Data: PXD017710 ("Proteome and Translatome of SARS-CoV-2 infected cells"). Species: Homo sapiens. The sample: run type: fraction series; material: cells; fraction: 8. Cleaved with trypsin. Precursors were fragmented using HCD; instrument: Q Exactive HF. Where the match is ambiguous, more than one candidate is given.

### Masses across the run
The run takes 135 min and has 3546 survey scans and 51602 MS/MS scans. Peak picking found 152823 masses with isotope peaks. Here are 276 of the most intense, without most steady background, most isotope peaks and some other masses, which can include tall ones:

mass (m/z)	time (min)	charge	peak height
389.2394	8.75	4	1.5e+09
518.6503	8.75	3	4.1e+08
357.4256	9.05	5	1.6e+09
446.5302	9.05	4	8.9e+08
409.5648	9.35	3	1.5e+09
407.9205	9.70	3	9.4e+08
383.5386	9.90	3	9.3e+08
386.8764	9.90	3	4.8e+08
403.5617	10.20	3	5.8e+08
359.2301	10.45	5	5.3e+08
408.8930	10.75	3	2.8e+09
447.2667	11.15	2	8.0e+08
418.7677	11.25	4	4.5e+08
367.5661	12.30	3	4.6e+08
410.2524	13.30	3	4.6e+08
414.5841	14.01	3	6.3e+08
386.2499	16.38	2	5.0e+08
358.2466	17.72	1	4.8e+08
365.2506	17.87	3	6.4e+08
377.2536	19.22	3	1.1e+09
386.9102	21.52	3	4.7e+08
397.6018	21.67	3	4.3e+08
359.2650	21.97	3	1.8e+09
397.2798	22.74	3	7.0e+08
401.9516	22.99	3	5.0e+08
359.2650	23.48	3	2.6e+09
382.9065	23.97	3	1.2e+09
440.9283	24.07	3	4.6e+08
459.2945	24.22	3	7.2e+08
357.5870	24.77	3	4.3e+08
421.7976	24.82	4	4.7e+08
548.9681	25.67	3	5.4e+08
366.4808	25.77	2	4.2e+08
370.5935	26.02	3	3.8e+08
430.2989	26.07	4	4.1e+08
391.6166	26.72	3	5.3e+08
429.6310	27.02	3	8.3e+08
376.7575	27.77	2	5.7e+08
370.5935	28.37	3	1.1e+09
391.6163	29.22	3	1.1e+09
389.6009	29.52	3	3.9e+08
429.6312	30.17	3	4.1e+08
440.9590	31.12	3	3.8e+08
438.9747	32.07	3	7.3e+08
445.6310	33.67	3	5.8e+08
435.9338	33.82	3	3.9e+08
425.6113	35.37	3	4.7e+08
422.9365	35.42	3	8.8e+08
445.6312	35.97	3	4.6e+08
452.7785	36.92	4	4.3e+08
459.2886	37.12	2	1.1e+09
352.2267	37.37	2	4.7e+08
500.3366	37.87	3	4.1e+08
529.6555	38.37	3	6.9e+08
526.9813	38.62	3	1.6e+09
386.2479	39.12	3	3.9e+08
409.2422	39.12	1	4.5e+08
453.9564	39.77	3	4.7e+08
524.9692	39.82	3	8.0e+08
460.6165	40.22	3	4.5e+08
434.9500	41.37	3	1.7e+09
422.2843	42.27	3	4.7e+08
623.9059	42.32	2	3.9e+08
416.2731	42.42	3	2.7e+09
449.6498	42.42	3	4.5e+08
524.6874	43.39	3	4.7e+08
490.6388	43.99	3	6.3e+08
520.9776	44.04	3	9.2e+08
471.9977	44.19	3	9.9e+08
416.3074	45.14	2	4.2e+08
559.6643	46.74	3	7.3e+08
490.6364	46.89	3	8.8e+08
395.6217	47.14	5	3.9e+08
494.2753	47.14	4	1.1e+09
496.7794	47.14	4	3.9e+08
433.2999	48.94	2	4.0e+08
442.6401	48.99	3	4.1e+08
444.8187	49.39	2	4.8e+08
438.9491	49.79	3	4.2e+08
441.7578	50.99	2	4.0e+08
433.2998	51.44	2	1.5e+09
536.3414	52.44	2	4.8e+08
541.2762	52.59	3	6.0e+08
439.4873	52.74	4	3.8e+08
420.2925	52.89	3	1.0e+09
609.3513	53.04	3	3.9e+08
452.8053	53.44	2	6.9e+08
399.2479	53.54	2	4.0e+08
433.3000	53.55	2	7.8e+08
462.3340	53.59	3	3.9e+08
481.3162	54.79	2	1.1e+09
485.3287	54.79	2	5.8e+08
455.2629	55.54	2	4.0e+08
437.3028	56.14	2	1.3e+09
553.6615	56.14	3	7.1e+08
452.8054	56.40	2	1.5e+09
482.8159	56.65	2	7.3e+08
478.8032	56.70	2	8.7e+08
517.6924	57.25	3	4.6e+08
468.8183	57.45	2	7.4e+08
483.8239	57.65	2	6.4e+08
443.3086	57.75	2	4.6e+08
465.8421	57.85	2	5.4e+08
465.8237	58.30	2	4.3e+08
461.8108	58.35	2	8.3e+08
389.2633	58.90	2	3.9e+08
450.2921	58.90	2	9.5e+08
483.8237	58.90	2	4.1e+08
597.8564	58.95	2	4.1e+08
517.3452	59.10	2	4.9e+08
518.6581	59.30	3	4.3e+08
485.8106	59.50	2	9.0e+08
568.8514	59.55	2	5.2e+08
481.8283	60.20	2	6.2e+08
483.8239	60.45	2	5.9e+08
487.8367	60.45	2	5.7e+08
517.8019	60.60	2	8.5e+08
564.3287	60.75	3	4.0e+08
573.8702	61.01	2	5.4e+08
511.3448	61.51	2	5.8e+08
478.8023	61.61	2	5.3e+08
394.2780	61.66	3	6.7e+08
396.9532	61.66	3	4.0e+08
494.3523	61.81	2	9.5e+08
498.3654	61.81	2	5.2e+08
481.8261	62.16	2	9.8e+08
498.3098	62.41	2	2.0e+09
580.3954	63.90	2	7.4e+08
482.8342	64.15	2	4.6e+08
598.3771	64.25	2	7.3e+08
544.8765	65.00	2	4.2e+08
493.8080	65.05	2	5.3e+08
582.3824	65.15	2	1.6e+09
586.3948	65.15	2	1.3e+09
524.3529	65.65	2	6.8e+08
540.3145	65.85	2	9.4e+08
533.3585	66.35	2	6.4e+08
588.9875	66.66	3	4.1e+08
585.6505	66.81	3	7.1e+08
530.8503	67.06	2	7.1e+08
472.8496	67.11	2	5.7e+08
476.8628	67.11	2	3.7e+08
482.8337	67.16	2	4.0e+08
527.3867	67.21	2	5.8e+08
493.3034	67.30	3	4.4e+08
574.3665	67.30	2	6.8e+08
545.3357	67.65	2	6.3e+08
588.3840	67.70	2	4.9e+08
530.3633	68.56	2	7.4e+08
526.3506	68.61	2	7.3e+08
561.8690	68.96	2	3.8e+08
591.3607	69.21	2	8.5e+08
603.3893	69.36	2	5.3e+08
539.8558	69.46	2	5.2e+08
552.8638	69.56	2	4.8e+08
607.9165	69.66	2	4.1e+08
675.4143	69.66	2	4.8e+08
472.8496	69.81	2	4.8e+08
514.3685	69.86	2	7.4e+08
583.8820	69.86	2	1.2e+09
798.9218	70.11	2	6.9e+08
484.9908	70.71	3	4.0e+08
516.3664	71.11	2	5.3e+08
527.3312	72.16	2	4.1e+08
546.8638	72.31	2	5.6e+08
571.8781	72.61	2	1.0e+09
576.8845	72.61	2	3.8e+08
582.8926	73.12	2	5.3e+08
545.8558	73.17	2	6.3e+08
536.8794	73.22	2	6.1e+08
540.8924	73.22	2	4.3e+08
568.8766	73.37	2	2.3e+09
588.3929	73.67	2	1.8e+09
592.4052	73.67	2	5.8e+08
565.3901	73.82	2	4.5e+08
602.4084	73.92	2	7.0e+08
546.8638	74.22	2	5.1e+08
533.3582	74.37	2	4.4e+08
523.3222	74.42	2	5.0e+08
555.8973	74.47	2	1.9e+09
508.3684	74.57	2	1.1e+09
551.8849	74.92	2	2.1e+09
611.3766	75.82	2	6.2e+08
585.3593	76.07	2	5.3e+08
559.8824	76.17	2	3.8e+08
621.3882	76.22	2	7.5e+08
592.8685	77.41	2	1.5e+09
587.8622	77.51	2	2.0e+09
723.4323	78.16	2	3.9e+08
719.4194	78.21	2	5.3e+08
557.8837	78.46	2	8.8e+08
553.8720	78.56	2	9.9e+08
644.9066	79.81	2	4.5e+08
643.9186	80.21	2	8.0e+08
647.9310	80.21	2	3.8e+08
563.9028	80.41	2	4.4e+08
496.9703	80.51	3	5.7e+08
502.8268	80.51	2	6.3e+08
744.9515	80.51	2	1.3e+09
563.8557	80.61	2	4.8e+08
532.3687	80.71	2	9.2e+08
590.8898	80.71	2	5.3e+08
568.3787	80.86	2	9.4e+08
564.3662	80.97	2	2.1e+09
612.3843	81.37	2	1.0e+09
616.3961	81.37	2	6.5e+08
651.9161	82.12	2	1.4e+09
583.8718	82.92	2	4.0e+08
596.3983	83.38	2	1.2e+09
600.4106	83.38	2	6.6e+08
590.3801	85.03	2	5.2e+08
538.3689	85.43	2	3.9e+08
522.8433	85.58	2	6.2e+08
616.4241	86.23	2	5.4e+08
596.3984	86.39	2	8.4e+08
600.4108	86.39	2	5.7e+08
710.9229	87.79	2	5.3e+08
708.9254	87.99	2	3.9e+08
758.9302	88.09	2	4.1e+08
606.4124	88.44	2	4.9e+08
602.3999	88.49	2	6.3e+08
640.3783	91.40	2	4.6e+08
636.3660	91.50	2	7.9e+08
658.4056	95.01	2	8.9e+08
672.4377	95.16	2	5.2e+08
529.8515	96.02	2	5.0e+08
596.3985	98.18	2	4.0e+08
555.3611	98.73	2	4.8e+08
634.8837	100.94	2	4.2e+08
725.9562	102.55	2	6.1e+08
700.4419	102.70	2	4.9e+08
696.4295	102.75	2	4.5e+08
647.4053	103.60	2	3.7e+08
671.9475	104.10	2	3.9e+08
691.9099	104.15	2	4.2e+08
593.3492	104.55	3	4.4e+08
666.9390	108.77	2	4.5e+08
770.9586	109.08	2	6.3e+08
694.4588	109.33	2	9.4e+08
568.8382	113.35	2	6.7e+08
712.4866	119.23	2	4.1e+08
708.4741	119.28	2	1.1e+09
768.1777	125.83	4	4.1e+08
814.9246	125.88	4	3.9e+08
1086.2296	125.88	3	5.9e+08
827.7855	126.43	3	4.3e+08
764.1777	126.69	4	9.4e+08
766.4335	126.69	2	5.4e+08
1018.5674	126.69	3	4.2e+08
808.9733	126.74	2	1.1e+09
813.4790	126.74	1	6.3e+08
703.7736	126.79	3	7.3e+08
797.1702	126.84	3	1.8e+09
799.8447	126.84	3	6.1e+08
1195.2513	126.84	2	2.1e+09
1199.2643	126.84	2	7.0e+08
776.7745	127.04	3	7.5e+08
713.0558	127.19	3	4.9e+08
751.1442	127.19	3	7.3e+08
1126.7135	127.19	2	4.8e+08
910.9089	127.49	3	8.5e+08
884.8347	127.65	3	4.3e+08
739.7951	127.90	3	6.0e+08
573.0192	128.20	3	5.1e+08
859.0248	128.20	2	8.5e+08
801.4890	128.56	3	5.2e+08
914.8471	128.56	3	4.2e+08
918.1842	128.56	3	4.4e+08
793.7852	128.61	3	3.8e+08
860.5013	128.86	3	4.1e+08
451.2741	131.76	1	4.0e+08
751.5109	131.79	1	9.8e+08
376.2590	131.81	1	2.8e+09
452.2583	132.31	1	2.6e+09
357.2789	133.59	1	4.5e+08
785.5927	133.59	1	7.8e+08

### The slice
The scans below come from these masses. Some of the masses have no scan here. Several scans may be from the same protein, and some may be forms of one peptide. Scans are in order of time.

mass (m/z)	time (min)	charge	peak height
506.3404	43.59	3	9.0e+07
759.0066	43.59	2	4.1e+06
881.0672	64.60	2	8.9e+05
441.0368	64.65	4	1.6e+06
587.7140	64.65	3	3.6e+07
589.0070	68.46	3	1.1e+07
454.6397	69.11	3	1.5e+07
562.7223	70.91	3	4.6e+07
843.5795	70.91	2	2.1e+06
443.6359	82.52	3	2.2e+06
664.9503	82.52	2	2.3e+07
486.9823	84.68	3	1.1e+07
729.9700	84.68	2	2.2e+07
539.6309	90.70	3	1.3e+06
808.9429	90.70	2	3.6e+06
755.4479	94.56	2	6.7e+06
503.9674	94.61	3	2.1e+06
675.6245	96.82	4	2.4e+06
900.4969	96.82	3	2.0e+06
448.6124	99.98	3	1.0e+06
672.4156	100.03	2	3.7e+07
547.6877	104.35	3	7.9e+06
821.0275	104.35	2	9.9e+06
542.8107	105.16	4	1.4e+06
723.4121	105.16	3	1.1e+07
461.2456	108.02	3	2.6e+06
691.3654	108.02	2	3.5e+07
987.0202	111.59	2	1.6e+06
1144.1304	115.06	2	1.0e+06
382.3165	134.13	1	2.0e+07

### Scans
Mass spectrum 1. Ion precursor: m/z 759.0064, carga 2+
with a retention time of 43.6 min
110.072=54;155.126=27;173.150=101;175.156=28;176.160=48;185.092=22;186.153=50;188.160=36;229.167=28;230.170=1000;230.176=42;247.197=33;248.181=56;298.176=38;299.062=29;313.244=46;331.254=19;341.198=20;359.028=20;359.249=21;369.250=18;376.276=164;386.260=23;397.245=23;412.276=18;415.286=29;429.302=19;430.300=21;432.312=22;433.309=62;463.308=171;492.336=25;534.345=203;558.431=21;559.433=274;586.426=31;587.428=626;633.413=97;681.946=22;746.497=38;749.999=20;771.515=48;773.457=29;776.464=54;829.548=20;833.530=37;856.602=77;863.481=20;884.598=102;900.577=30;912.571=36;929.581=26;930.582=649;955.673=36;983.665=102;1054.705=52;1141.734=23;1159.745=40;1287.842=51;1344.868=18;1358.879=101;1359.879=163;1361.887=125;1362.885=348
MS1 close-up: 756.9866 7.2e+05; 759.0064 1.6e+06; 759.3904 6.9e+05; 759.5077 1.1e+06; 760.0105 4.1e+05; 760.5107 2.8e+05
Interpreted peaks: 185.092 is internal PS, 230.170 is intact tag, 298.176 is internal PSL, 359.249 is y1-NH3, 376.276 is y1, 397.245 is internal PSLV, 463.308 is y2, 492.336 is b5++, 534.345 is y3, 559.433 is a1, 587.428 is b1, 633.413 is y4, 746.497 is y5, 749.999 is prec-H2O++, 771.515 is b3, 833.530 is y6, 856.602 is a4, 884.598 is b4, 912.571 is y7-H2O, 930.582 is y7, 955.673 is a5, 983.665 is b5, 1054.705 is b6, 1141.734 is b7
Candidate: [TMT6plex]-K[TMT6plex]PSLVASK[TMT6plex]
Conf.: near certain, 99%
Protein: cAMP-regulated phosphoprotein 19 (ARPP19, P56211)

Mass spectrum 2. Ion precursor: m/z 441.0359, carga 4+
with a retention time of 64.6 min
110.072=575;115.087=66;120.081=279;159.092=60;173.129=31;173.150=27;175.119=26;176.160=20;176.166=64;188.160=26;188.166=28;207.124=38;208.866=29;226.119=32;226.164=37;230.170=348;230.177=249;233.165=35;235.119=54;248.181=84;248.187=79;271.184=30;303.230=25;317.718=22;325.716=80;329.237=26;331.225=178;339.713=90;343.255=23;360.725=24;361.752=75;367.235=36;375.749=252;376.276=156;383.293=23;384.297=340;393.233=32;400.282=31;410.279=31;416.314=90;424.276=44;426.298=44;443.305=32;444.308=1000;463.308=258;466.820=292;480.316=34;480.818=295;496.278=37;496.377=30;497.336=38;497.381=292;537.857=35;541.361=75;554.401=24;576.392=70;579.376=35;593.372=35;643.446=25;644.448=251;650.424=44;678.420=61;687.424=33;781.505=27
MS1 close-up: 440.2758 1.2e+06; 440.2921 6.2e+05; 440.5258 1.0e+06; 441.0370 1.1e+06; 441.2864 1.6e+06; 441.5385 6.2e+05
Interpreted peaks: 230.170 is intact tag, 367.235 is b2-NH3++, 375.749 is b2++, 376.276 is y1, 393.233 is b1, 424.276 is b3++, 463.308 is y2, 480.818 is b4++, 576.392 is y3, 593.372 is b6++, 687.424 is y4-NH3
Candidate: [TMT6plex]-YK[TMT6plex]PLPQISK[TMT6plex]
Conf.: near certain, 99%
Protein: Phosphatidylinositol-3-phosphatase SAC1 (SACM1L, Q9NTJ5)

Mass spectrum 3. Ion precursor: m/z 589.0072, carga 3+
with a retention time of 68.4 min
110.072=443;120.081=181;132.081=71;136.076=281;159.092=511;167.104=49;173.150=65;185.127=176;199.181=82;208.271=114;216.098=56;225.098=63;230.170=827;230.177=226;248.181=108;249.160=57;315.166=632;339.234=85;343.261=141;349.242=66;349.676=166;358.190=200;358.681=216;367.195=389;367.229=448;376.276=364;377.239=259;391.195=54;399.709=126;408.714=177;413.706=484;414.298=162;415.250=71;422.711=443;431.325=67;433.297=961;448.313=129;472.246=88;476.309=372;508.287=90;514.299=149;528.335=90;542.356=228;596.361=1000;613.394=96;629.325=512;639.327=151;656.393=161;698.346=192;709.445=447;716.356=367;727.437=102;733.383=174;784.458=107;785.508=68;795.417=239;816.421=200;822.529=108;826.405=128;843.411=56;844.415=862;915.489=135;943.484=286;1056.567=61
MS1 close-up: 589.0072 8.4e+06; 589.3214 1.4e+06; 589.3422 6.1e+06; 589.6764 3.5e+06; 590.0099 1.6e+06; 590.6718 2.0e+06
Interpreted peaks: 110.072 is Imm-H, 120.081 is Imm-F, 136.076 is Imm-Y, 216.098 is internal SQ, 230.170 is intact tag, 315.166 is b3++, 339.234 is a1, 349.676 is b4-H2O++, 358.681 is b4++, 367.229 is b1, 376.276 is y1, 413.706 is b5-H2O++, 422.711 is b5++, 433.297 is y2, 472.246 is b6++, 514.299 is b2, 596.361 is y3, 629.325 is b3, 698.346 is b4-H2O, 709.445 is y4, 716.356 is b4, 816.421 is a5, 822.529 is y5, 826.405 is b5-H2O, 844.415 is b5, 915.489 is a6, 943.484 is b6, 1056.567 is b7
Candidate: [TMT6plex]-HFDSQVIIYGK[TMT6plex]
Conf.: near certain, 99%
Protein: Phosphatidylinositol-3-phosphatase SAC1 (SACM1L, Q9NTJ5)

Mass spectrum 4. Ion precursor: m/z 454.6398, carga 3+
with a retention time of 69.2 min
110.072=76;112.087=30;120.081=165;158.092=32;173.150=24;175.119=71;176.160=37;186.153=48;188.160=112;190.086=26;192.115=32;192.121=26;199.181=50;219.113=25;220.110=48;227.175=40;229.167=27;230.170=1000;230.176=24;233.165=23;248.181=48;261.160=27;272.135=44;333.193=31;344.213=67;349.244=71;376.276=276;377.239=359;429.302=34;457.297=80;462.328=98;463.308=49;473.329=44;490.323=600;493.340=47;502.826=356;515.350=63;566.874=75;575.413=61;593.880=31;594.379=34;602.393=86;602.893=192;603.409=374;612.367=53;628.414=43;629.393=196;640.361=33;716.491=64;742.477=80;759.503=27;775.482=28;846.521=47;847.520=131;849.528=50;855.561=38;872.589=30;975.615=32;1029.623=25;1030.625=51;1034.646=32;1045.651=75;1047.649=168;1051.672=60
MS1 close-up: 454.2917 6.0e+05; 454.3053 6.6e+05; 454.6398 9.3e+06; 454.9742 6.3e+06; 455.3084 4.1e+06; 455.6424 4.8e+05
Interpreted peaks: 112.087 is Imm-R-NH3, 120.081 is Imm-F, 199.181 is internal LL-CO, 227.175 is internal LL, 230.170 is intact tag, 349.244 is a1, 376.276 is y1, 377.239 is b1, 462.328 is a2, 490.323 is b2, 493.340 is y6++, 515.350 is y2-NH3, 575.413 is a3, 603.409 is b3, 629.393 is y3-NH3, 716.491 is b4, 742.477 is y4-NH3, 759.503 is y4, 855.561 is y5-NH3, 872.589 is y5
Candidate: [TMT6plex]-FLLINRK[TMT6plex]
Conf.: near certain, 99%
Protein: Solute carrier family 2, facilitated glucose transporter member 14 (SLC2A14, Q8TDB8) (or a close relative)

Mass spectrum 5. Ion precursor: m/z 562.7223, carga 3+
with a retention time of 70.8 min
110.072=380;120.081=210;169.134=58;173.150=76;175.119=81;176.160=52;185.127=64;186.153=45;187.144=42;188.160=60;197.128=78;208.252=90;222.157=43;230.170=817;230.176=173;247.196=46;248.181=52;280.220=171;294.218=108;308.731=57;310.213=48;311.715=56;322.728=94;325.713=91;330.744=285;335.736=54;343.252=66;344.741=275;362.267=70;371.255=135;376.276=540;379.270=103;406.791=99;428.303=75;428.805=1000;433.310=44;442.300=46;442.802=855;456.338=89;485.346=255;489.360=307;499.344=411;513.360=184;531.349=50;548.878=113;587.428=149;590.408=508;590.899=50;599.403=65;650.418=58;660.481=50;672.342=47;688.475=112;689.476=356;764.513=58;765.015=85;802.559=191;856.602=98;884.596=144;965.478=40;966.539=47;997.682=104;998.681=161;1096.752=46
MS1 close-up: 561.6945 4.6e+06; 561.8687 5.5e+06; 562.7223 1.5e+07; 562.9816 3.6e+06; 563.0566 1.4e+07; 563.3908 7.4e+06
Interpreted peaks: 169.134 is internal PV-CO, 197.128 is internal PV, 230.170 is intact tag, 294.218 is b1++, 310.213 is internal PVI, 335.736 is b2-H2O++, 344.741 is b2++, 376.276 is y1, 442.802 is b4++, 489.360 is y2, 499.344 is b5++, 548.878 is b6++, 587.428 is b1, 590.408 is y3, 599.403 is b7++, 660.481 is a2, 688.475 is b2, 689.476 is y4, 802.559 is y5, 856.602 is a4, 884.596 is b4, 997.682 is b5, 998.681 is y7, 1096.752 is b6
Candidate: [TMT6plex]-K[TMT6plex]TPVIVTLK[TMT6plex]
Conf.: near certain, 99%
Protein: Hypoxia up-regulated protein 1 (HYOU1, Q9Y4L1)

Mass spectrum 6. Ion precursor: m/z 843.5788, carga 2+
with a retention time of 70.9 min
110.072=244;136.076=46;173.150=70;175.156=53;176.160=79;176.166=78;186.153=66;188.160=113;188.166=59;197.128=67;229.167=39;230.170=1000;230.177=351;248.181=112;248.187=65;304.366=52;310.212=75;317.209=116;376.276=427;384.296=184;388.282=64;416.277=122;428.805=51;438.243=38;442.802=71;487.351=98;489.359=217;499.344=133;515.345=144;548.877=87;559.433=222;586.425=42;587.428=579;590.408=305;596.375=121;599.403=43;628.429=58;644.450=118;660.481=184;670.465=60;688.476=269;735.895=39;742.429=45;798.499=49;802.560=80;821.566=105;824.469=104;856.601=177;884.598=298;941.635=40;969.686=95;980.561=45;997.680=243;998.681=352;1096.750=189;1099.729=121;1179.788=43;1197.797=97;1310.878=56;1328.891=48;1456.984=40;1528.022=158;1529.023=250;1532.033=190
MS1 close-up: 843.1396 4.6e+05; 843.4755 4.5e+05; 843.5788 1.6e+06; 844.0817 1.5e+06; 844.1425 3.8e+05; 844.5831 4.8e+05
Same neutral mass as scan 5, in a different charge state and at about the same time. Recurring here: that scan's b6, b6++, b7++, y1, y2, y3, y5 and y7.
Interpreted peaks: 197.128 is internal PV, 230.170 is intact tag, 310.212 is internal PVI, 376.276 is y1, 442.802 is b4++, 489.359 is y2, 499.344 is b5++, 548.877 is b6++, 559.433 is a1, 587.428 is b1, 590.408 is y3, 599.403 is b7++, 660.481 is a2, 670.465 is b2-H2O, 688.476 is b2, 802.560 is y5, 856.601 is a4, 884.598 is b4, 969.686 is a5, 997.680 is b5, 998.681 is y7, 1096.750 is b6, 1099.729 is y8, 1179.788 is b7-H2O, 1197.797 is b7, 1310.878 is b8
Candidate: [TMT6plex]-K[TMT6plex]TPVIVTLK[TMT6plex]
Conf.: near certain, 99%
Protein: Hypoxia up-regulated protein 1 (HYOU1, Q9Y4L1)

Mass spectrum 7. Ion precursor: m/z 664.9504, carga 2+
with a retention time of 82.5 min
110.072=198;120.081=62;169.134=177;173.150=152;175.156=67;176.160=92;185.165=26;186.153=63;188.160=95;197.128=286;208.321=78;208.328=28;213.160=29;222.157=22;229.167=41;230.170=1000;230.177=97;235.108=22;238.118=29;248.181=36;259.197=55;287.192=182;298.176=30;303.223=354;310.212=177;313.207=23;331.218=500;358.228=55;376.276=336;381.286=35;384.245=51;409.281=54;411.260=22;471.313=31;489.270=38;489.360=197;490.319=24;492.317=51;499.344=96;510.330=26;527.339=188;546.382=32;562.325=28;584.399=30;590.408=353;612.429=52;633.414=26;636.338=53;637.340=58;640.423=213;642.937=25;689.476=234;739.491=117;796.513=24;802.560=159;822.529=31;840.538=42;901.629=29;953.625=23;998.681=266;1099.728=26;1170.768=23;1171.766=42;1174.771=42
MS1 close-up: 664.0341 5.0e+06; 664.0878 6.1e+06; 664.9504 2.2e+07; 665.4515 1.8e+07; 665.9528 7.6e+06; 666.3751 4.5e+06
Compared with scan 6, this peptide measures about 357.26 Da lighter. Recurring here: scan 6's y1, y2, y3, y5 and y7. Moved by the same mass: that scan's b2 to 331.218 (b1 here), b4 to 527.339 (b3 here), b5 to 640.423 (b4 here), b6 to 739.491 (b5 here), b7 to 840.538 (b6 here).
Interpreted peaks: 169.134 is internal PV-CO, 185.165 is internal VI-CO, 197.128 is internal PV, 213.160 is internal VI, 230.170 is intact tag, 303.223 is a1, 310.212 is internal PVI, 331.218 is b1, 376.276 is y1, 409.281 is internal PVIV, 489.360 is y2, 499.344 is a3, 510.330 is internal PVIVT, 527.339 is b3, 590.408 is y3, 612.429 is a4, 640.423 is b4, 689.476 is y4, 739.491 is b5, 802.560 is y5, 822.529 is b6-H2O, 840.538 is b6, 901.629 is y6, 953.625 is b7, 998.681 is y7
Candidate: [TMT6plex]-TPVIVTLK[TMT6plex]
Conf.: near certain, 99%
Protein: Hypoxia up-regulated protein 1 (HYOU1, Q9Y4L1)

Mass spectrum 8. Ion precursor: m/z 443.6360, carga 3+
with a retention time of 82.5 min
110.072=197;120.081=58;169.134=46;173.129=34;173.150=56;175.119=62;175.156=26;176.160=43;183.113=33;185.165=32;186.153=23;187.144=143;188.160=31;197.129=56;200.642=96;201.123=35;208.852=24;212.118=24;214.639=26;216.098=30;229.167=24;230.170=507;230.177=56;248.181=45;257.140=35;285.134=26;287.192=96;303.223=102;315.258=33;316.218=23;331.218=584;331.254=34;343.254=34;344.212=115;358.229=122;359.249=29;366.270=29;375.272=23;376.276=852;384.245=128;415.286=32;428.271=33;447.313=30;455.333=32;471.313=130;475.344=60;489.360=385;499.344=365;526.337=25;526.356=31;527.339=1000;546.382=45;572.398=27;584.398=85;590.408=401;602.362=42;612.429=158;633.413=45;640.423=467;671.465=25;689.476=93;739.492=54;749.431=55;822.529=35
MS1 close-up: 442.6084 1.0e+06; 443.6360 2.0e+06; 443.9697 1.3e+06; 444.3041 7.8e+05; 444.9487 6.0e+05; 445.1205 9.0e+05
Same neutral mass as scan 7, at another charge and at about the same time. The peaks in common include that scan's b1, b3, b4, b5, y1, y2, y3 and y4.
Interpreted peaks: 169.134 is internal PV-CO, 173.129 is internal VT-CO, 183.113 is internal VT-H2O, 197.129 is internal PV, 201.123 is internal VT, 230.170 is intact tag, 287.192 is y3-NH3++, 303.223 is a1, 331.218 is b1, 359.249 is y1-NH3, 376.276 is y1, 428.271 is b2, 489.360 is y2, 499.344 is a3, 527.339 is b3, 572.398 is y3-H2O, 590.408 is y3, 612.429 is a4, 640.423 is b4, 671.465 is y4-H2O, 689.476 is y4, 739.492 is b5, 822.529 is b6-H2O
Candidate: [TMT6plex]-TPVIVTLK[TMT6plex]
Conf.: near certain, 99%
Protein: Hypoxia up-regulated protein 1 (HYOU1, Q9Y4L1)

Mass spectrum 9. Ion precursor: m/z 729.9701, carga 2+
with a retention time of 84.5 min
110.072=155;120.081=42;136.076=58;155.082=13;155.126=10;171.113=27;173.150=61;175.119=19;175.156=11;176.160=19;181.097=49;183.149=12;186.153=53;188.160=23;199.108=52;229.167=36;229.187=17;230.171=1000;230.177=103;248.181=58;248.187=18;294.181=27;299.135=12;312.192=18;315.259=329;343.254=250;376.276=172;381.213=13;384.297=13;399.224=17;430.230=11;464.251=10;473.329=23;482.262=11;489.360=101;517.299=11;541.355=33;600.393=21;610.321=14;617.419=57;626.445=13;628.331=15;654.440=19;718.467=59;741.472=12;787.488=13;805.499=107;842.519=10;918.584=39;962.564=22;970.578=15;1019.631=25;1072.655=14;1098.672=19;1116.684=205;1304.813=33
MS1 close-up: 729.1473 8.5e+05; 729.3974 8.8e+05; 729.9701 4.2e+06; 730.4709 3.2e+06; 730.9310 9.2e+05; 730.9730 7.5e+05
Interpreted peaks: 171.113 is internal PT-CO, 181.097 is internal PT-H2O, 199.108 is internal PT, 230.171 is intact tag, 294.181 is internal PTI-H2O, 312.192 is internal PTI, 315.259 is a1, 343.254 is b1, 376.276 is y1, 399.224 is internal PTIS, 430.230 is internal ISTQ, 489.360 is y2, 541.355 is b3, 600.393 is y3-NH3, 617.419 is y3, 626.445 is a4, 628.331 is internal PTISTQ, 654.440 is b4, 718.467 is y4, 741.472 is b5, 787.488 is y5-H2O, 805.499 is y5, 842.519 is b6, 918.584 is y6, 970.578 is b7, 1019.631 is y7, 1098.672 is y8-H2O, 1116.684 is y8
Candidate: [TMT6plex]-IPTISTQLK[TMT6plex]
Conf.: near certain, 99%
Protein: Vinculin (VCL, P18206)

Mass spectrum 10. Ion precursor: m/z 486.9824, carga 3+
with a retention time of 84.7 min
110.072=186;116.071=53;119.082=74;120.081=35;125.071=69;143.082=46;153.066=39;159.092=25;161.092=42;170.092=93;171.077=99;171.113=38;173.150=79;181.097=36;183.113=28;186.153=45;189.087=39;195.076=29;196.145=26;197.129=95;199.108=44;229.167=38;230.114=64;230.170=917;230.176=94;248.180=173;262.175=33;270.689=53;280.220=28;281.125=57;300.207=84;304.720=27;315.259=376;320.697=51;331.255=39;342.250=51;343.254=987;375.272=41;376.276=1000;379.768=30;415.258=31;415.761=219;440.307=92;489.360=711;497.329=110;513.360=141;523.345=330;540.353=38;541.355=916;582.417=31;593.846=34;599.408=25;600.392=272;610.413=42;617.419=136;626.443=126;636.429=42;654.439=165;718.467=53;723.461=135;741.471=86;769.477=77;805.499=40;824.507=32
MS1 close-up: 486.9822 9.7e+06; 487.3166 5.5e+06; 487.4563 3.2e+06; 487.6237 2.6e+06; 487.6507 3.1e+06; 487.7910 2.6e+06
Same neutral mass as scan 9, in a different charge state and at about the same time. Shared peaks include that scan's b3, b4, b5, y1, y2, y3, y4 and y5.
Interpreted peaks: 161.092 is internal ST-CO, 171.077 is internal ST-H2O, 171.113 is internal PT-CO, 181.097 is internal PT-H2O, 189.087 is internal ST, 199.108 is internal PT, 230.114 is internal TQ, 230.170 is intact tag, 315.259 is a1, 343.254 is b1, 376.276 is y1, 440.307 is b2, 489.360 is y2, 513.360 is a3, 523.345 is b3-H2O, 541.355 is b3, 599.408 is y3-H2O, 600.392 is y3-NH3, 617.419 is y3, 626.443 is a4, 636.429 is b4-H2O, 654.439 is b4, 718.467 is y4, 723.461 is b5-H2O, 741.471 is b5, 805.499 is y5, 824.507 is b6-H2O
Candidate: [TMT6plex]-IPTISTQLK[TMT6plex]
Conf.: near certain, 99%
Protein: Vinculin (VCL, P18206)

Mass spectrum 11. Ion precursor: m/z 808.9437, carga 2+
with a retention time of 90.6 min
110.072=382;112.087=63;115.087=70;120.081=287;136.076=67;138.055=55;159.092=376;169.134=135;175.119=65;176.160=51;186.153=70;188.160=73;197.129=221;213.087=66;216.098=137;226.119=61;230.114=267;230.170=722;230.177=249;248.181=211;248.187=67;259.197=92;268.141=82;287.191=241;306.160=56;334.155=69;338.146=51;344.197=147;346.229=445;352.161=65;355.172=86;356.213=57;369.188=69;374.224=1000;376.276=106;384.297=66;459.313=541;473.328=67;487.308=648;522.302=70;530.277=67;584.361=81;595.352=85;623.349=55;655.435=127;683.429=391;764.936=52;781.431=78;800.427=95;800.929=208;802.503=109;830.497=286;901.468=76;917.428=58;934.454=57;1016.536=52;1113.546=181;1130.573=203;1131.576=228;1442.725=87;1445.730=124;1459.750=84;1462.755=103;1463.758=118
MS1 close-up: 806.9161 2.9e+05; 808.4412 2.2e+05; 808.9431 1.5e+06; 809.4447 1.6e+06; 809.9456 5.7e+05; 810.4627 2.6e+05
Interpreted peaks: 112.087 is Imm-R-NH3, 120.081 is Imm-F, 159.092 is Imm-W, 169.134 is internal PV-CO, 197.129 is internal PV, 213.087 is y2-NH3, 216.098 is internal SQ, 230.114 is y2, 230.170 is intact tag, 259.197 is a1, 287.191 is b1, 306.160 is internal FW-CO, 334.155 is internal FW, 344.197 is internal PVF, 346.229 is a2, 356.213 is b2-H2O, 369.188 is y3-NH3, 374.224 is b2, 459.313 is a3, 487.308 is b3, 530.277 is internal PVFW, 584.361 is b4, 655.435 is a5, 683.429 is b5, 800.427 is prec-NH3++, 802.503 is a6, 830.497 is b6, 917.428 is y7-NH3, 934.454 is y7, 1113.546 is y9-NH3, 1130.573 is y9, 1131.576 is y9 M+1
Candidate: [TMT6plex]-GSIPVFWSQRPN
Conf.: near certain, 99%
Protein: Phosphatidylinositol-3-phosphatase SAC1 (SACM1L, Q9NTJ5)

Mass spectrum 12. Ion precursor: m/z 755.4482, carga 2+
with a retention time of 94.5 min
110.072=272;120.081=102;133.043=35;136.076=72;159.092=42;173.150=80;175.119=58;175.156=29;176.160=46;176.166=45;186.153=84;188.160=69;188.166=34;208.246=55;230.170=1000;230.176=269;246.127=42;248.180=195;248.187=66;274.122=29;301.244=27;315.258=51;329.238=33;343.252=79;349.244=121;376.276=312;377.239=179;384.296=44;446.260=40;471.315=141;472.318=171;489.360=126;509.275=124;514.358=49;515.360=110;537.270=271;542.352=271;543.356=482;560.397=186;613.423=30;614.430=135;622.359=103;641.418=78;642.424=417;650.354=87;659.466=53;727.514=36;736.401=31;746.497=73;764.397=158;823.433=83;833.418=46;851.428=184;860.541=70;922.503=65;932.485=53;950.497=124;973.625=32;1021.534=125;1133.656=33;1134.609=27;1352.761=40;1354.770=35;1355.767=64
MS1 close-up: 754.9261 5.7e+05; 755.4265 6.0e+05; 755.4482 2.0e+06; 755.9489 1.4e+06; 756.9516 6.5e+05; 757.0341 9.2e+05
Interpreted peaks: 120.081 is Imm-F, 133.043 is Imm-C(cam), 230.170 is intact tag, 349.244 is a1, 376.276 is y1, 377.239 is b1, 489.360 is y2, 509.275 is a2, 537.270 is b2, 560.397 is y3, 622.359 is a3, 650.354 is b3, 659.466 is y4, 736.401 is a4, 746.497 is y5, 764.397 is b4, 823.433 is a5, 833.418 is b5-H2O, 851.428 is b5, 860.541 is y6, 922.503 is a6, 932.485 is b6-H2O, 950.497 is b6, 973.625 is y7, 1021.534 is b7, 1133.656 is y8, 1134.609 is b8
Candidate: [TMT6plex]-FC[Carbamidomethyl]INSVALK[TMT6plex]
Conf.: near certain, 99%
Protein: Methionine-R-sulfoxide reductase B2, mitochondrial (MSRB2, Q9Y3D2)

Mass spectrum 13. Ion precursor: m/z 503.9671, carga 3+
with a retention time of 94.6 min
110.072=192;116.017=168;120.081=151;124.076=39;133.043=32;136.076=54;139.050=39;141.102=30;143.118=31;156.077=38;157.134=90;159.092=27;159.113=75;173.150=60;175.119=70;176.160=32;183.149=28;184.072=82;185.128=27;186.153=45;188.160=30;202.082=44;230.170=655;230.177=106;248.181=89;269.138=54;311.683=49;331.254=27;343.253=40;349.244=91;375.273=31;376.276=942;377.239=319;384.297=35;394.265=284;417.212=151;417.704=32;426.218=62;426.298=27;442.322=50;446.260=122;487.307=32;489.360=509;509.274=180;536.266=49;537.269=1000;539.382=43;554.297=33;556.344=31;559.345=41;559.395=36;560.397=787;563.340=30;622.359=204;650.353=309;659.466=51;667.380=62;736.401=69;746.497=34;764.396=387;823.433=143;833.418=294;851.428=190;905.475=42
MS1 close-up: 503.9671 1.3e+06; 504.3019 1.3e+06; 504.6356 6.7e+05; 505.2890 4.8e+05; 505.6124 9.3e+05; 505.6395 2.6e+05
Same neutral mass as scan 12, in a different charge state and at about the same time. The peaks in common include that scan's b3, b4, b5, y1, y2, y3, y4 and y5.
Interpreted peaks: 120.081 is Imm-F, 133.043 is Imm-C(cam), 157.134 is internal AL-CO, 184.072 is internal NS-H2O, 185.128 is internal AL, 202.082 is internal NS, 230.170 is intact tag, 349.244 is a1, 376.276 is y1, 377.239 is b1, 489.360 is y2, 509.274 is a2, 537.269 is b2, 560.397 is y3, 622.359 is a3, 650.353 is b3, 659.466 is y4, 736.401 is a4, 746.497 is y5, 764.396 is b4, 823.433 is a5, 833.418 is b5-H2O, 851.428 is b5
Candidate: [TMT6plex]-FC[Carbamidomethyl]INSVALK[TMT6plex]
Conf.: near certain, 99%
Protein: Methionine-R-sulfoxide reductase B2, mitochondrial (MSRB2, Q9Y3D2)

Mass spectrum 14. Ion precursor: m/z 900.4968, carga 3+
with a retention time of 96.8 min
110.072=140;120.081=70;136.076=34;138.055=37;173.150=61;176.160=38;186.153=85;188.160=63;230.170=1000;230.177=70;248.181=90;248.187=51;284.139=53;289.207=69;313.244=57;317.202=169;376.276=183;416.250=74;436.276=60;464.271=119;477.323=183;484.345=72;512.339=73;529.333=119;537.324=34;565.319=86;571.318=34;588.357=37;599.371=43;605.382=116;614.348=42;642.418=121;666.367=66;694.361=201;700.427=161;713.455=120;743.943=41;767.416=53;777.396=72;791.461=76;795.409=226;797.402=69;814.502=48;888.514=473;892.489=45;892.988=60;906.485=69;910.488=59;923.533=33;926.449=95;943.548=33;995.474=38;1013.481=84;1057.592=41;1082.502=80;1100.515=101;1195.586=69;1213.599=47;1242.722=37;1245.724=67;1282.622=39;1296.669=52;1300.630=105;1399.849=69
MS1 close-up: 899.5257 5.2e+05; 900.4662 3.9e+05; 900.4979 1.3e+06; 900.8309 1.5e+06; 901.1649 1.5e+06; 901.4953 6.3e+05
Interpreted peaks: 120.081 is Imm-F, 230.170 is intact tag, 284.139 is internal PW, 289.207 is a1, 317.202 is b1, 376.276 is y1, 436.276 is a2, 464.271 is b2, 477.323 is y2, 512.339 is internal PGK[TMT6plex], 537.324 is a3, 565.319 is b3, 588.357 is y3-NH3, 599.371 is internal SPGK[TMT6plex], 605.382 is y3, 666.367 is a4, 694.361 is b4, 700.427 is y8++, 743.943 is y9++, 767.416 is a5, 777.396 is b5-H2O, 791.461 is y4, 795.409 is b5, 888.514 is y5, 906.485 is b13++, 923.533 is internal PGK[TMT6plex]PWQ, 926.449 is b6, 995.474 is b7-H2O, 1013.481 is b7, 1082.502 is b8-H2O, 1100.515 is b8, 1195.586 is b9-H2O, 1213.599 is b9, 1282.622 is b10-H2O, 1300.630 is b10, 1399.849 is y8
Candidate: [TMT6plex]-SFTETMSSLSPGK[TMT6plex]PWQTK[TMT6plex]
Conf.: near certain, 99%
Protein: MYG1 exonuclease (MYG1, Q9HB07)

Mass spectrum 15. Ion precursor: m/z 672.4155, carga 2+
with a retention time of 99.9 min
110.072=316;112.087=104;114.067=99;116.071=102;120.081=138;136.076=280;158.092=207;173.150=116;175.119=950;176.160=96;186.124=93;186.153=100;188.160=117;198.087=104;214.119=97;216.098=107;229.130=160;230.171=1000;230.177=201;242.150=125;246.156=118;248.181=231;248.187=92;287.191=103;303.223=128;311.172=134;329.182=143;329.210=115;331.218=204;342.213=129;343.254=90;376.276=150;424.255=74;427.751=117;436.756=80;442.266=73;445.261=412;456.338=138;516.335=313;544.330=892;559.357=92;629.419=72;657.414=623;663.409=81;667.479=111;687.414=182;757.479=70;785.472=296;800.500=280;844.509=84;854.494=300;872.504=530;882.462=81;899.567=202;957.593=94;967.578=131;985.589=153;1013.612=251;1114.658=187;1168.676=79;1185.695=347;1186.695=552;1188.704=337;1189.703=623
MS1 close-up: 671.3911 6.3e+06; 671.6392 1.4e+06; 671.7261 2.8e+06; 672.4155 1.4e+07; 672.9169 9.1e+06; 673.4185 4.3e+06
Interpreted peaks: 112.087 is Imm-R-NH3, 158.092 is y1-NH3, 175.119 is y1, 186.124 is internal NV-CO, 198.087 is internal QS-H2O, 214.119 is internal NV, 216.098 is internal QS, 229.130 is y2-NH3, 230.171 is intact tag, 242.150 is internal IQ, 246.156 is y2, 303.223 is a1, 311.172 is internal IQS-H2O, 329.182 is internal IQS, 331.218 is b1, 342.213 is y3-NH3, 442.266 is internal IQSL, 445.261 is b2, 516.335 is a3, 544.330 is b3, 559.357 is y5, 629.419 is a4, 657.414 is b4, 663.409 is prec-H2O++, 687.414 is y6, 757.479 is a5, 785.472 is b5, 800.500 is y7, 844.509 is a6, 854.494 is b6-H2O, 872.504 is b6, 899.567 is y8, 957.593 is a7, 967.578 is b7-H2O, 985.589 is b7, 1013.612 is y9
Candidate: [TMT6plex]-TNVIQSLLAR
Conf.: near certain, 99%
Protein: Phosphatidylinositol-3-phosphatase SAC1 (SACM1L, Q9NTJ5)

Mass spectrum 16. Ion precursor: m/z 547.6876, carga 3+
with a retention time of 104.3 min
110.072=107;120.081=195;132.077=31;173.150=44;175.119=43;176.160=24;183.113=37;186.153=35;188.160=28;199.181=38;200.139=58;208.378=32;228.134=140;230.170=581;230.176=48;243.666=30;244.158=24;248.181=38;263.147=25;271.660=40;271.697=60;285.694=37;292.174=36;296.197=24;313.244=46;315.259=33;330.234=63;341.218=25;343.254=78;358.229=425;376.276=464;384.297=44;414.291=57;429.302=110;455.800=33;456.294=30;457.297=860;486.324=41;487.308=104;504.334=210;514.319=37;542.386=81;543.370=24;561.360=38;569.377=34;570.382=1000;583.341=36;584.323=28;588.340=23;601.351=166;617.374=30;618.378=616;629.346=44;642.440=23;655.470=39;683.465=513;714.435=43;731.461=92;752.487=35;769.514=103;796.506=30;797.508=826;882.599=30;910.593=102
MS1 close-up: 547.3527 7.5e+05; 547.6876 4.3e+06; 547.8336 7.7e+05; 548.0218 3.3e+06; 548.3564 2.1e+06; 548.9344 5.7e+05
Interpreted peaks: 200.139 is internal IN-CO, 228.134 is internal IN, 230.170 is intact tag, 244.158 is y2-NH3++, 330.234 is a1, 341.218 is internal IIN, 358.229 is b1, 376.276 is y1, 429.302 is a2, 457.297 is b2, 486.324 is y2-H2O, 487.308 is y2-NH3, 504.334 is y2, 542.386 is a3, 570.382 is b3, 601.351 is y3-NH3, 618.378 is y3, 655.470 is a4, 683.465 is b4, 714.435 is y4-NH3, 731.461 is y4, 769.514 is a5, 797.508 is b5, 882.599 is a6, 910.593 is b6
Candidate: [TMT6plex]-QVIINLINQK[TMT6plex]
Conf.: near certain, 99%
Protein: Phosphatidylinositol-3-phosphatase SAC1 (SACM1L, Q9NTJ5)

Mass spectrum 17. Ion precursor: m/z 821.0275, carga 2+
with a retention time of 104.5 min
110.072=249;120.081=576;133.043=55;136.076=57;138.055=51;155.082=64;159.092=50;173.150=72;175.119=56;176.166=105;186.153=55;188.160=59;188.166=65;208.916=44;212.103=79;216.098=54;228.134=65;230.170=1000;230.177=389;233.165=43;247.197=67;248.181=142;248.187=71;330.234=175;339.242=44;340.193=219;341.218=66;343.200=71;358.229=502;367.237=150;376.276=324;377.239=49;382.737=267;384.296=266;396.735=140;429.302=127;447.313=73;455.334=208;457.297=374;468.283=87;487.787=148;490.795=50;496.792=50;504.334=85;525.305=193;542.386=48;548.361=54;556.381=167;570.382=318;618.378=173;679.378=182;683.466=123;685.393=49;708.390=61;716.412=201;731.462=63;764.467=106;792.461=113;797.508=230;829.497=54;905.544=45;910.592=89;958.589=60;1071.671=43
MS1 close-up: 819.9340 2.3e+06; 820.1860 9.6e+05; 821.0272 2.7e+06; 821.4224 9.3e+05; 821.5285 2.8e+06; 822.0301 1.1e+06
Same neutral mass as scan 16, at another charge and at about the same time. Shared peaks include scan 16's b3, b4, b5, b6, y1, y2, y3 and y4.
Interpreted peaks: 230.170 is intact tag, 330.234 is a1, 341.218 is internal IIN, 358.229 is b1, 376.276 is y1, 429.302 is a2, 457.297 is b2, 504.334 is y2, 542.386 is a3, 570.382 is b3, 618.378 is y3, 683.466 is b4, 731.462 is y4, 797.508 is b5, 910.592 is b6, 958.589 is y6, 1071.671 is y7
Candidate: [TMT6plex]-QVIINLINQK[TMT6plex]
Conf.: near certain, 99%
Protein: Phosphatidylinositol-3-phosphatase SAC1 (SACM1L, Q9NTJ5)

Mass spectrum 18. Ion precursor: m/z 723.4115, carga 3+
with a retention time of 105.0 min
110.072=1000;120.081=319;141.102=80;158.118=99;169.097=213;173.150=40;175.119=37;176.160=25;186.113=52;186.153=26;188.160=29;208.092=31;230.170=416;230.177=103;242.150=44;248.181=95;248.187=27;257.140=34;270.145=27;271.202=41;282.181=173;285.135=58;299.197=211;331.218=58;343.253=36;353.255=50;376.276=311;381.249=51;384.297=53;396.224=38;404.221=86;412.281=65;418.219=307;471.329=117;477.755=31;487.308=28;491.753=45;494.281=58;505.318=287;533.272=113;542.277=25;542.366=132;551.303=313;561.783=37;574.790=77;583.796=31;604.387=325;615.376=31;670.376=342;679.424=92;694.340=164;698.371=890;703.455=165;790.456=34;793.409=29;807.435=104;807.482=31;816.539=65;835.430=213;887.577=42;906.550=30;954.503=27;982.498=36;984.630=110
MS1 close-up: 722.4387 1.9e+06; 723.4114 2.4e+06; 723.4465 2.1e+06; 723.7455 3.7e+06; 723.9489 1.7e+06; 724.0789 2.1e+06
Interpreted peaks: 110.072 is Imm-H, 120.081 is Imm-F, 141.102 is internal PA-CO, 169.097 is internal PA, 230.170 is intact tag, 257.140 is internal FH-CO, 270.145 is internal TPA, 282.181 is internal PAL, 285.135 is internal FH, 331.218 is b1, 376.276 is y1, 381.249 is internal PALV, 418.219 is b5++, 487.308 is y2-H2O, 491.753 is b6++, 494.281 is b2, 505.318 is y2, 533.272 is b7-H2O++, 542.277 is b7++, 551.303 is b3, 583.796 is b8-H2O++, 604.387 is y3, 670.376 is a4, 698.371 is b4, 703.455 is y4, 807.435 is a5, 816.539 is y5, 835.430 is b5, 887.577 is y6, 954.503 is a6, 982.498 is b6, 984.630 is y7
Candidate: [TMT6plex]-TYGFHFTTPALVVEK[TMT6plex]
Conf.: near certain, 99%
Protein: Cytoplasmic dynein 1 light intermediate chain 2 (DYNC1LI2, O43237)

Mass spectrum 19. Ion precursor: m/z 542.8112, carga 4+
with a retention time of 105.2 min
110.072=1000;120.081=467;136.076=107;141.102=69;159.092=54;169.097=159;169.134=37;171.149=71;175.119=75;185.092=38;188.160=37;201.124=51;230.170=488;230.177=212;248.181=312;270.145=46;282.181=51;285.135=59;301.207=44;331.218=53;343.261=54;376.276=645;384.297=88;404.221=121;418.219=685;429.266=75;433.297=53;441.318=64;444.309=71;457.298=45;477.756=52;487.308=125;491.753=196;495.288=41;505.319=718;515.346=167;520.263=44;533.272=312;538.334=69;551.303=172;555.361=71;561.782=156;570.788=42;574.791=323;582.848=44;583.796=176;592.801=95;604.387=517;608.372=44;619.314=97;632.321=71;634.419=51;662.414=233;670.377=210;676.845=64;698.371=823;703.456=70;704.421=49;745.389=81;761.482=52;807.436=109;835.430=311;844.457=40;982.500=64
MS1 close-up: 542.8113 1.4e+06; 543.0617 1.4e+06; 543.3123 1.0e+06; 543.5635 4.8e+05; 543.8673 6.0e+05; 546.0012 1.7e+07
The same neutral mass as scan 18, in a different charge state and at about the same time. Shared peaks include that scan's b5, b5++, b6, b6++, y1, y2, y3 and y4.
Interpreted peaks: 110.072 is Imm-H, 120.081 is Imm-F, 136.076 is Imm-Y, 141.102 is internal PA-CO, 169.097 is internal PA, 230.170 is intact tag, 270.145 is internal TPA, 282.181 is internal PAL, 285.135 is internal FH, 331.218 is b1, 376.276 is y1, 418.219 is b5++, 487.308 is y2-H2O, 491.753 is b6++, 505.319 is y2, 533.272 is b7-H2O++, 551.303 is b3, 583.796 is b8-H2O++, 592.801 is b8++, 604.387 is y3, 632.321 is b9-H2O++, 670.377 is a4, 676.845 is b10++, 698.371 is b4, 703.456 is y4, 807.436 is a5, 835.430 is b5, 982.500 is b6
Candidate: [TMT6plex]-TYGFHFTTPALVVEK[TMT6plex]
Conf.: near certain, 99%
Protein: Cytoplasmic dynein 1 light intermediate chain 2 (DYNC1LI2, O43237)

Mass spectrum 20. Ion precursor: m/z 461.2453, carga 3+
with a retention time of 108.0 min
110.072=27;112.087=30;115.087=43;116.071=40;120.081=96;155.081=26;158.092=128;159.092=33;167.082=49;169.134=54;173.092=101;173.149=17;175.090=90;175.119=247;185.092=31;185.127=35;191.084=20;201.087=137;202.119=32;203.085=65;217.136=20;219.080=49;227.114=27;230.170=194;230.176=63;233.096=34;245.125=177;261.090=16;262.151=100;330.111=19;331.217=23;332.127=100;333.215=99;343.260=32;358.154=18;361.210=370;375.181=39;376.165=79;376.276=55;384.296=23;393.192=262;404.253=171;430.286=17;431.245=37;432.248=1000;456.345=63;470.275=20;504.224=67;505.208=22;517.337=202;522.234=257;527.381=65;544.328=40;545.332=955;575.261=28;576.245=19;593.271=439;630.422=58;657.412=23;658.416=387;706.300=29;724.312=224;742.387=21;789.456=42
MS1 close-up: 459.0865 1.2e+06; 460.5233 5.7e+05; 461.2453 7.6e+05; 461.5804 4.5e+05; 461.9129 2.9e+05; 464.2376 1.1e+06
Interpreted peaks: 112.087 is Imm-R-NH3, 158.092 is y1-NH3, 173.092 is internal AE-CO, 175.090 is internal MA-CO, 175.119 is y1, 185.127 is internal AL, 191.084 is internal MS-CO, 201.087 is internal AE, 203.085 is internal MA, 219.080 is internal MS, 230.170 is intact tag, 233.096 is internal EM-CO, 245.125 is y2-NH3, 261.090 is internal EM, 262.151 is y2, 332.127 is internal MAE, 333.215 is a1, 361.210 is b1, 375.181 is y3-H2O, 376.165 is y3-NH3, 393.192 is y3, 404.253 is a2, 432.248 is b2, 504.224 is y4-H2O, 505.208 is y4-NH3, 517.337 is a3, 522.234 is y4, 545.332 is b3, 575.261 is y5-H2O, 576.245 is y5-NH3, 593.271 is y5, 630.422 is a4, 658.416 is b4, 706.300 is y6-H2O, 724.312 is y6, 789.456 is b5
Candidate: [TMT6plex]-MALLMAEMSR
Conf.: near certain, 99%
Protein: Vinculin (VCL, P18206)

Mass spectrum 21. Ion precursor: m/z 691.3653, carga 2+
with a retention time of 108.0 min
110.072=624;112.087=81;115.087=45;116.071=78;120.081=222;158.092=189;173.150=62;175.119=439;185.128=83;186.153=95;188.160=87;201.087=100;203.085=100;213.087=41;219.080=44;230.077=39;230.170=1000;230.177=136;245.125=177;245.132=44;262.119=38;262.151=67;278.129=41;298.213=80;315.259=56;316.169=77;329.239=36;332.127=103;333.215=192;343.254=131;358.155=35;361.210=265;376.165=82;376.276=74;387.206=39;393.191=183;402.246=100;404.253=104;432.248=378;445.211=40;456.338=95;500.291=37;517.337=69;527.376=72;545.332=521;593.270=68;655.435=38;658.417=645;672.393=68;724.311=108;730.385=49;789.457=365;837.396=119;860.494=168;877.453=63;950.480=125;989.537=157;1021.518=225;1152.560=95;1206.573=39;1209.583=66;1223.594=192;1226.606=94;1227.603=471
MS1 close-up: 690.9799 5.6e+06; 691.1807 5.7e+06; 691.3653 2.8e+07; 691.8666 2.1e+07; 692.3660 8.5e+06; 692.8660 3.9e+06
Same neutral mass as scan 20, at another charge and at about the same time. Shared peaks include that scan's b3, b4, b5, y1, y2, y3, y5 and y6.
Interpreted peaks: 112.087 is Imm-R-NH3, 158.092 is y1-NH3, 175.119 is y1, 185.128 is internal AL, 201.087 is internal AE, 203.085 is internal MA, 219.080 is internal MS, 230.170 is intact tag, 245.125 is y2-NH3, 245.132 is internal LM, 262.151 is y2, 298.213 is internal ALL, 316.169 is internal LMA, 332.127 is internal MAE, 333.215 is a1, 361.210 is b1, 376.165 is y3-NH3, 393.191 is y3, 404.253 is a2, 432.248 is b2, 445.211 is internal LMAE, 517.337 is a3, 545.332 is b3, 593.270 is y5, 658.417 is b4, 724.311 is y6, 789.457 is b5, 837.396 is y7, 860.494 is b6, 950.480 is y8, 989.537 is b7, 1021.518 is y9
Candidate: [TMT6plex]-MALLMAEMSR
Conf.: near certain, 99%
Protein: Vinculin (VCL, P18206)

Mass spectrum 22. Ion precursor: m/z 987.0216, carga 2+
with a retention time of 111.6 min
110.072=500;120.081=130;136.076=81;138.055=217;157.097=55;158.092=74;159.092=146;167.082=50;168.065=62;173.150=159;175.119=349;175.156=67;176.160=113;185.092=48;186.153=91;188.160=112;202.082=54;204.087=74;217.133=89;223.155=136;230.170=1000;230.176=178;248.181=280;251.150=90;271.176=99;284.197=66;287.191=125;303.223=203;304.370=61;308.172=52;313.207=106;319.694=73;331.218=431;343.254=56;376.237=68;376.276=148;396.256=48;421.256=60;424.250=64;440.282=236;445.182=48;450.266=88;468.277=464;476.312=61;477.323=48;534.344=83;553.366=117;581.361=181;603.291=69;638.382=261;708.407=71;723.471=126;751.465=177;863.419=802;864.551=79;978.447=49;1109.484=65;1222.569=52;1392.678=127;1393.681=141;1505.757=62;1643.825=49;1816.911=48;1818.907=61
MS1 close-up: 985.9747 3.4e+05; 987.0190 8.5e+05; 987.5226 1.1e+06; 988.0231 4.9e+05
Interpreted peaks: 110.072 is Imm-H, 158.092 is y1-NH3, 159.092 is Imm-W, 175.119 is y1, 202.082 is internal NS, 223.155 is internal HL-CO, 230.170 is intact tag, 251.150 is internal HL, 271.176 is y2-NH3, 284.197 is internal LGL, 303.223 is a1, 308.172 is internal HLG, 331.218 is b1, 421.256 is internal HLGL, 440.282 is a2, 445.182 is internal GWNS, 450.266 is b2-H2O, 468.277 is b2, 553.366 is a3, 581.361 is b3, 603.291 is y5-NH3, 638.382 is b4, 723.471 is a5, 751.465 is b5, 863.419 is y7, 864.551 is b6, 978.447 is y8, 1109.484 is y9, 1222.569 is y10, 1392.678 is y12, 1393.681 is y12 M+1, 1505.757 is y13
Candidate: [TMT6plex]-THLGLIMDGWNSMIR
Conf.: near certain, 99%
Protein: Phosphatidylinositol-3-phosphatase SAC1 (SACM1L, Q9NTJ5)

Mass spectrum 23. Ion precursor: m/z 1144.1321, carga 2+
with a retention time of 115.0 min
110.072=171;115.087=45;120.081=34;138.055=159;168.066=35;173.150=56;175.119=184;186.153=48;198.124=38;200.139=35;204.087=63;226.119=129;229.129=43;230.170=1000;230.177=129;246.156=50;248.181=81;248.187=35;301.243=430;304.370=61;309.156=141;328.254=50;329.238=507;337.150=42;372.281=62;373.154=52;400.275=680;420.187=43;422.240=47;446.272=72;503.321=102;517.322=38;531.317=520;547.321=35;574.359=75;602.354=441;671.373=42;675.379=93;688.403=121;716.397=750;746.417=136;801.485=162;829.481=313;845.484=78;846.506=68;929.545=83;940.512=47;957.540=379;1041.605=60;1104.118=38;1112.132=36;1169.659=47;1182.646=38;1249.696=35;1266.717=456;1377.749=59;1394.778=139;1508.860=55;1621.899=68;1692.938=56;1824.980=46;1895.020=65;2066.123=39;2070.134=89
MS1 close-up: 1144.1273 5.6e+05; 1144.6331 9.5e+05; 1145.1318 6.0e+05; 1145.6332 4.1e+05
Interpreted peaks: 175.119 is y1, 198.124 is internal QP-CO, 226.119 is internal QP, 229.129 is y2-NH3, 230.170 is intact tag, 246.156 is y2, 301.243 is a1, 329.238 is b1, 372.281 is a2, 373.154 is internal PQM[Oxidation], 400.275 is b2, 446.272 is y4, 503.321 is a3, 531.317 is b3, 547.321 is y5, 574.359 is a4, 602.354 is b4, 675.379 is y7, 688.403 is a5, 716.397 is b5, 746.417 is y8, 801.485 is a6, 829.481 is b6, 845.484 is y9, 929.545 is a7, 940.512 is b7-NH3, 957.540 is b7, 1041.605 is y11-CH4SO, 1112.132 is prec-CH4SO++, 1169.659 is y12-CH4SO, 1182.646 is b9, 1266.717 is y13-CH4SO, 1394.778 is y14-CH4SO, 1621.899 is y16-CH4SO, 1692.938 is y17-CH4SO, 1895.020 is y19-CH4SO
Candidate: [TMT6plex]-VAMANIQPQM[Oxidation]LVAGATSIAR
Conf.: near certain, 99%
Protein: Vinculin (VCL, P18206)

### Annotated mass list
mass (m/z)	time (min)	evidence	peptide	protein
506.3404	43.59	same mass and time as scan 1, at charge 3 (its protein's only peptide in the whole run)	[TMT6plex]-K[TMT6plex]PSLVASK[TMT6plex]	ARPP19 (rests on one peptide)
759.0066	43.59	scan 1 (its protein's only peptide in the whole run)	[TMT6plex]-K[TMT6plex]PSLVASK[TMT6plex]	ARPP19 (rests on one peptide)
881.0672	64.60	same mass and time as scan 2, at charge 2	[TMT6plex]-YK[TMT6plex]PLPQISK[TMT6plex]	SACM1L
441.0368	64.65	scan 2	[TMT6plex]-YK[TMT6plex]PLPQISK[TMT6plex]	SACM1L
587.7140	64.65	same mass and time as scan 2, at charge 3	[TMT6plex]-YK[TMT6plex]PLPQISK[TMT6plex]	SACM1L
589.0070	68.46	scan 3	[TMT6plex]-HFDSQVIIYGK[TMT6plex]	SACM1L
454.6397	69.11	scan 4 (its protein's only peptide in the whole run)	[TMT6plex]-FLLINRK[TMT6plex]	SLC2A14 (or a close relative) (rests on one peptide)
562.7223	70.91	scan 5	[TMT6plex]-K[TMT6plex]TPVIVTLK[TMT6plex]	HYOU1
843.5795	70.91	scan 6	[TMT6plex]-K[TMT6plex]TPVIVTLK[TMT6plex]	HYOU1
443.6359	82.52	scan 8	[TMT6plex]-TPVIVTLK[TMT6plex]	HYOU1
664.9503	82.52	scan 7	[TMT6plex]-TPVIVTLK[TMT6plex]	HYOU1
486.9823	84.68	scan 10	[TMT6plex]-IPTISTQLK[TMT6plex]	VCL
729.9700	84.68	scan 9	[TMT6plex]-IPTISTQLK[TMT6plex]	VCL
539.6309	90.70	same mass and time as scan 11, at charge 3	[TMT6plex]-GSIPVFWSQRPN	SACM1L
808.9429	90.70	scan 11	[TMT6plex]-GSIPVFWSQRPN	SACM1L
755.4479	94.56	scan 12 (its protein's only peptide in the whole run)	[TMT6plex]-FC[Carbamidomethyl]INSVALK[TMT6plex]	MSRB2 (rests on one peptide)
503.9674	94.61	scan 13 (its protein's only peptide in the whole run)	[TMT6plex]-FC[Carbamidomethyl]INSVALK[TMT6plex]	MSRB2 (rests on one peptide)
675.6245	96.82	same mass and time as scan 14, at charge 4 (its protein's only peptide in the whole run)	[TMT6plex]-SFTETMSSLSPGK[TMT6plex]PWQTK[TMT6plex]	MYG1 (rests on one peptide)
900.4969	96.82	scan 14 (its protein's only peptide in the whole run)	[TMT6plex]-SFTETMSSLSPGK[TMT6plex]PWQTK[TMT6plex]	MYG1 (rests on one peptide)
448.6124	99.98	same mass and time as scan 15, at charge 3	[TMT6plex]-TNVIQSLLAR	SACM1L
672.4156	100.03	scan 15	[TMT6plex]-TNVIQSLLAR	SACM1L
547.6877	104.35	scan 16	[TMT6plex]-QVIINLINQK[TMT6plex]	SACM1L
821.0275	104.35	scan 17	[TMT6plex]-QVIINLINQK[TMT6plex]	SACM1L
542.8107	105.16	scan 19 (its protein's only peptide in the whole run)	[TMT6plex]-TYGFHFTTPALVVEK[TMT6plex]	DYNC1LI2 (rests on one peptide)
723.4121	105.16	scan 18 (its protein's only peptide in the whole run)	[TMT6plex]-TYGFHFTTPALVVEK[TMT6plex]	DYNC1LI2 (rests on one peptide)
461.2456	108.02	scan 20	[TMT6plex]-MALLMAEMSR	VCL
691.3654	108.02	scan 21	[TMT6plex]-MALLMAEMSR	VCL
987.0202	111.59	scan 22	[TMT6plex]-THLGLIMDGWNSMIR	SACM1L
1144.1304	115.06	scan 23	[TMT6plex]-VAMANIQPQM[Oxidation]LVAGATSIAR	VCL
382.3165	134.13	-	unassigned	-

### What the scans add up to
- Scans 2, 3, 11, 15, 16, 17 and 22: 6 peptides of Phosphatidylinositol-3-phosphatase SAC1 (SACM1L, Q9NTJ5). These scans cover residues 258-269, 272-280, 291-311, 396-405 and 466-480 of its 587 residues.
- Scans 5, 6, 7 and 8: 2 peptides of Hypoxia up-regulated protein 1 (HYOU1, Q9Y4L1). These scans cover residues 67-75 of its 999 residues.
- Scans 9, 10, 20, 21 and 23: 3 peptides of Vinculin (VCL, P18206). These scans cover residues 739-758, 994-1003 and 1056-1064 of its 1134 residues.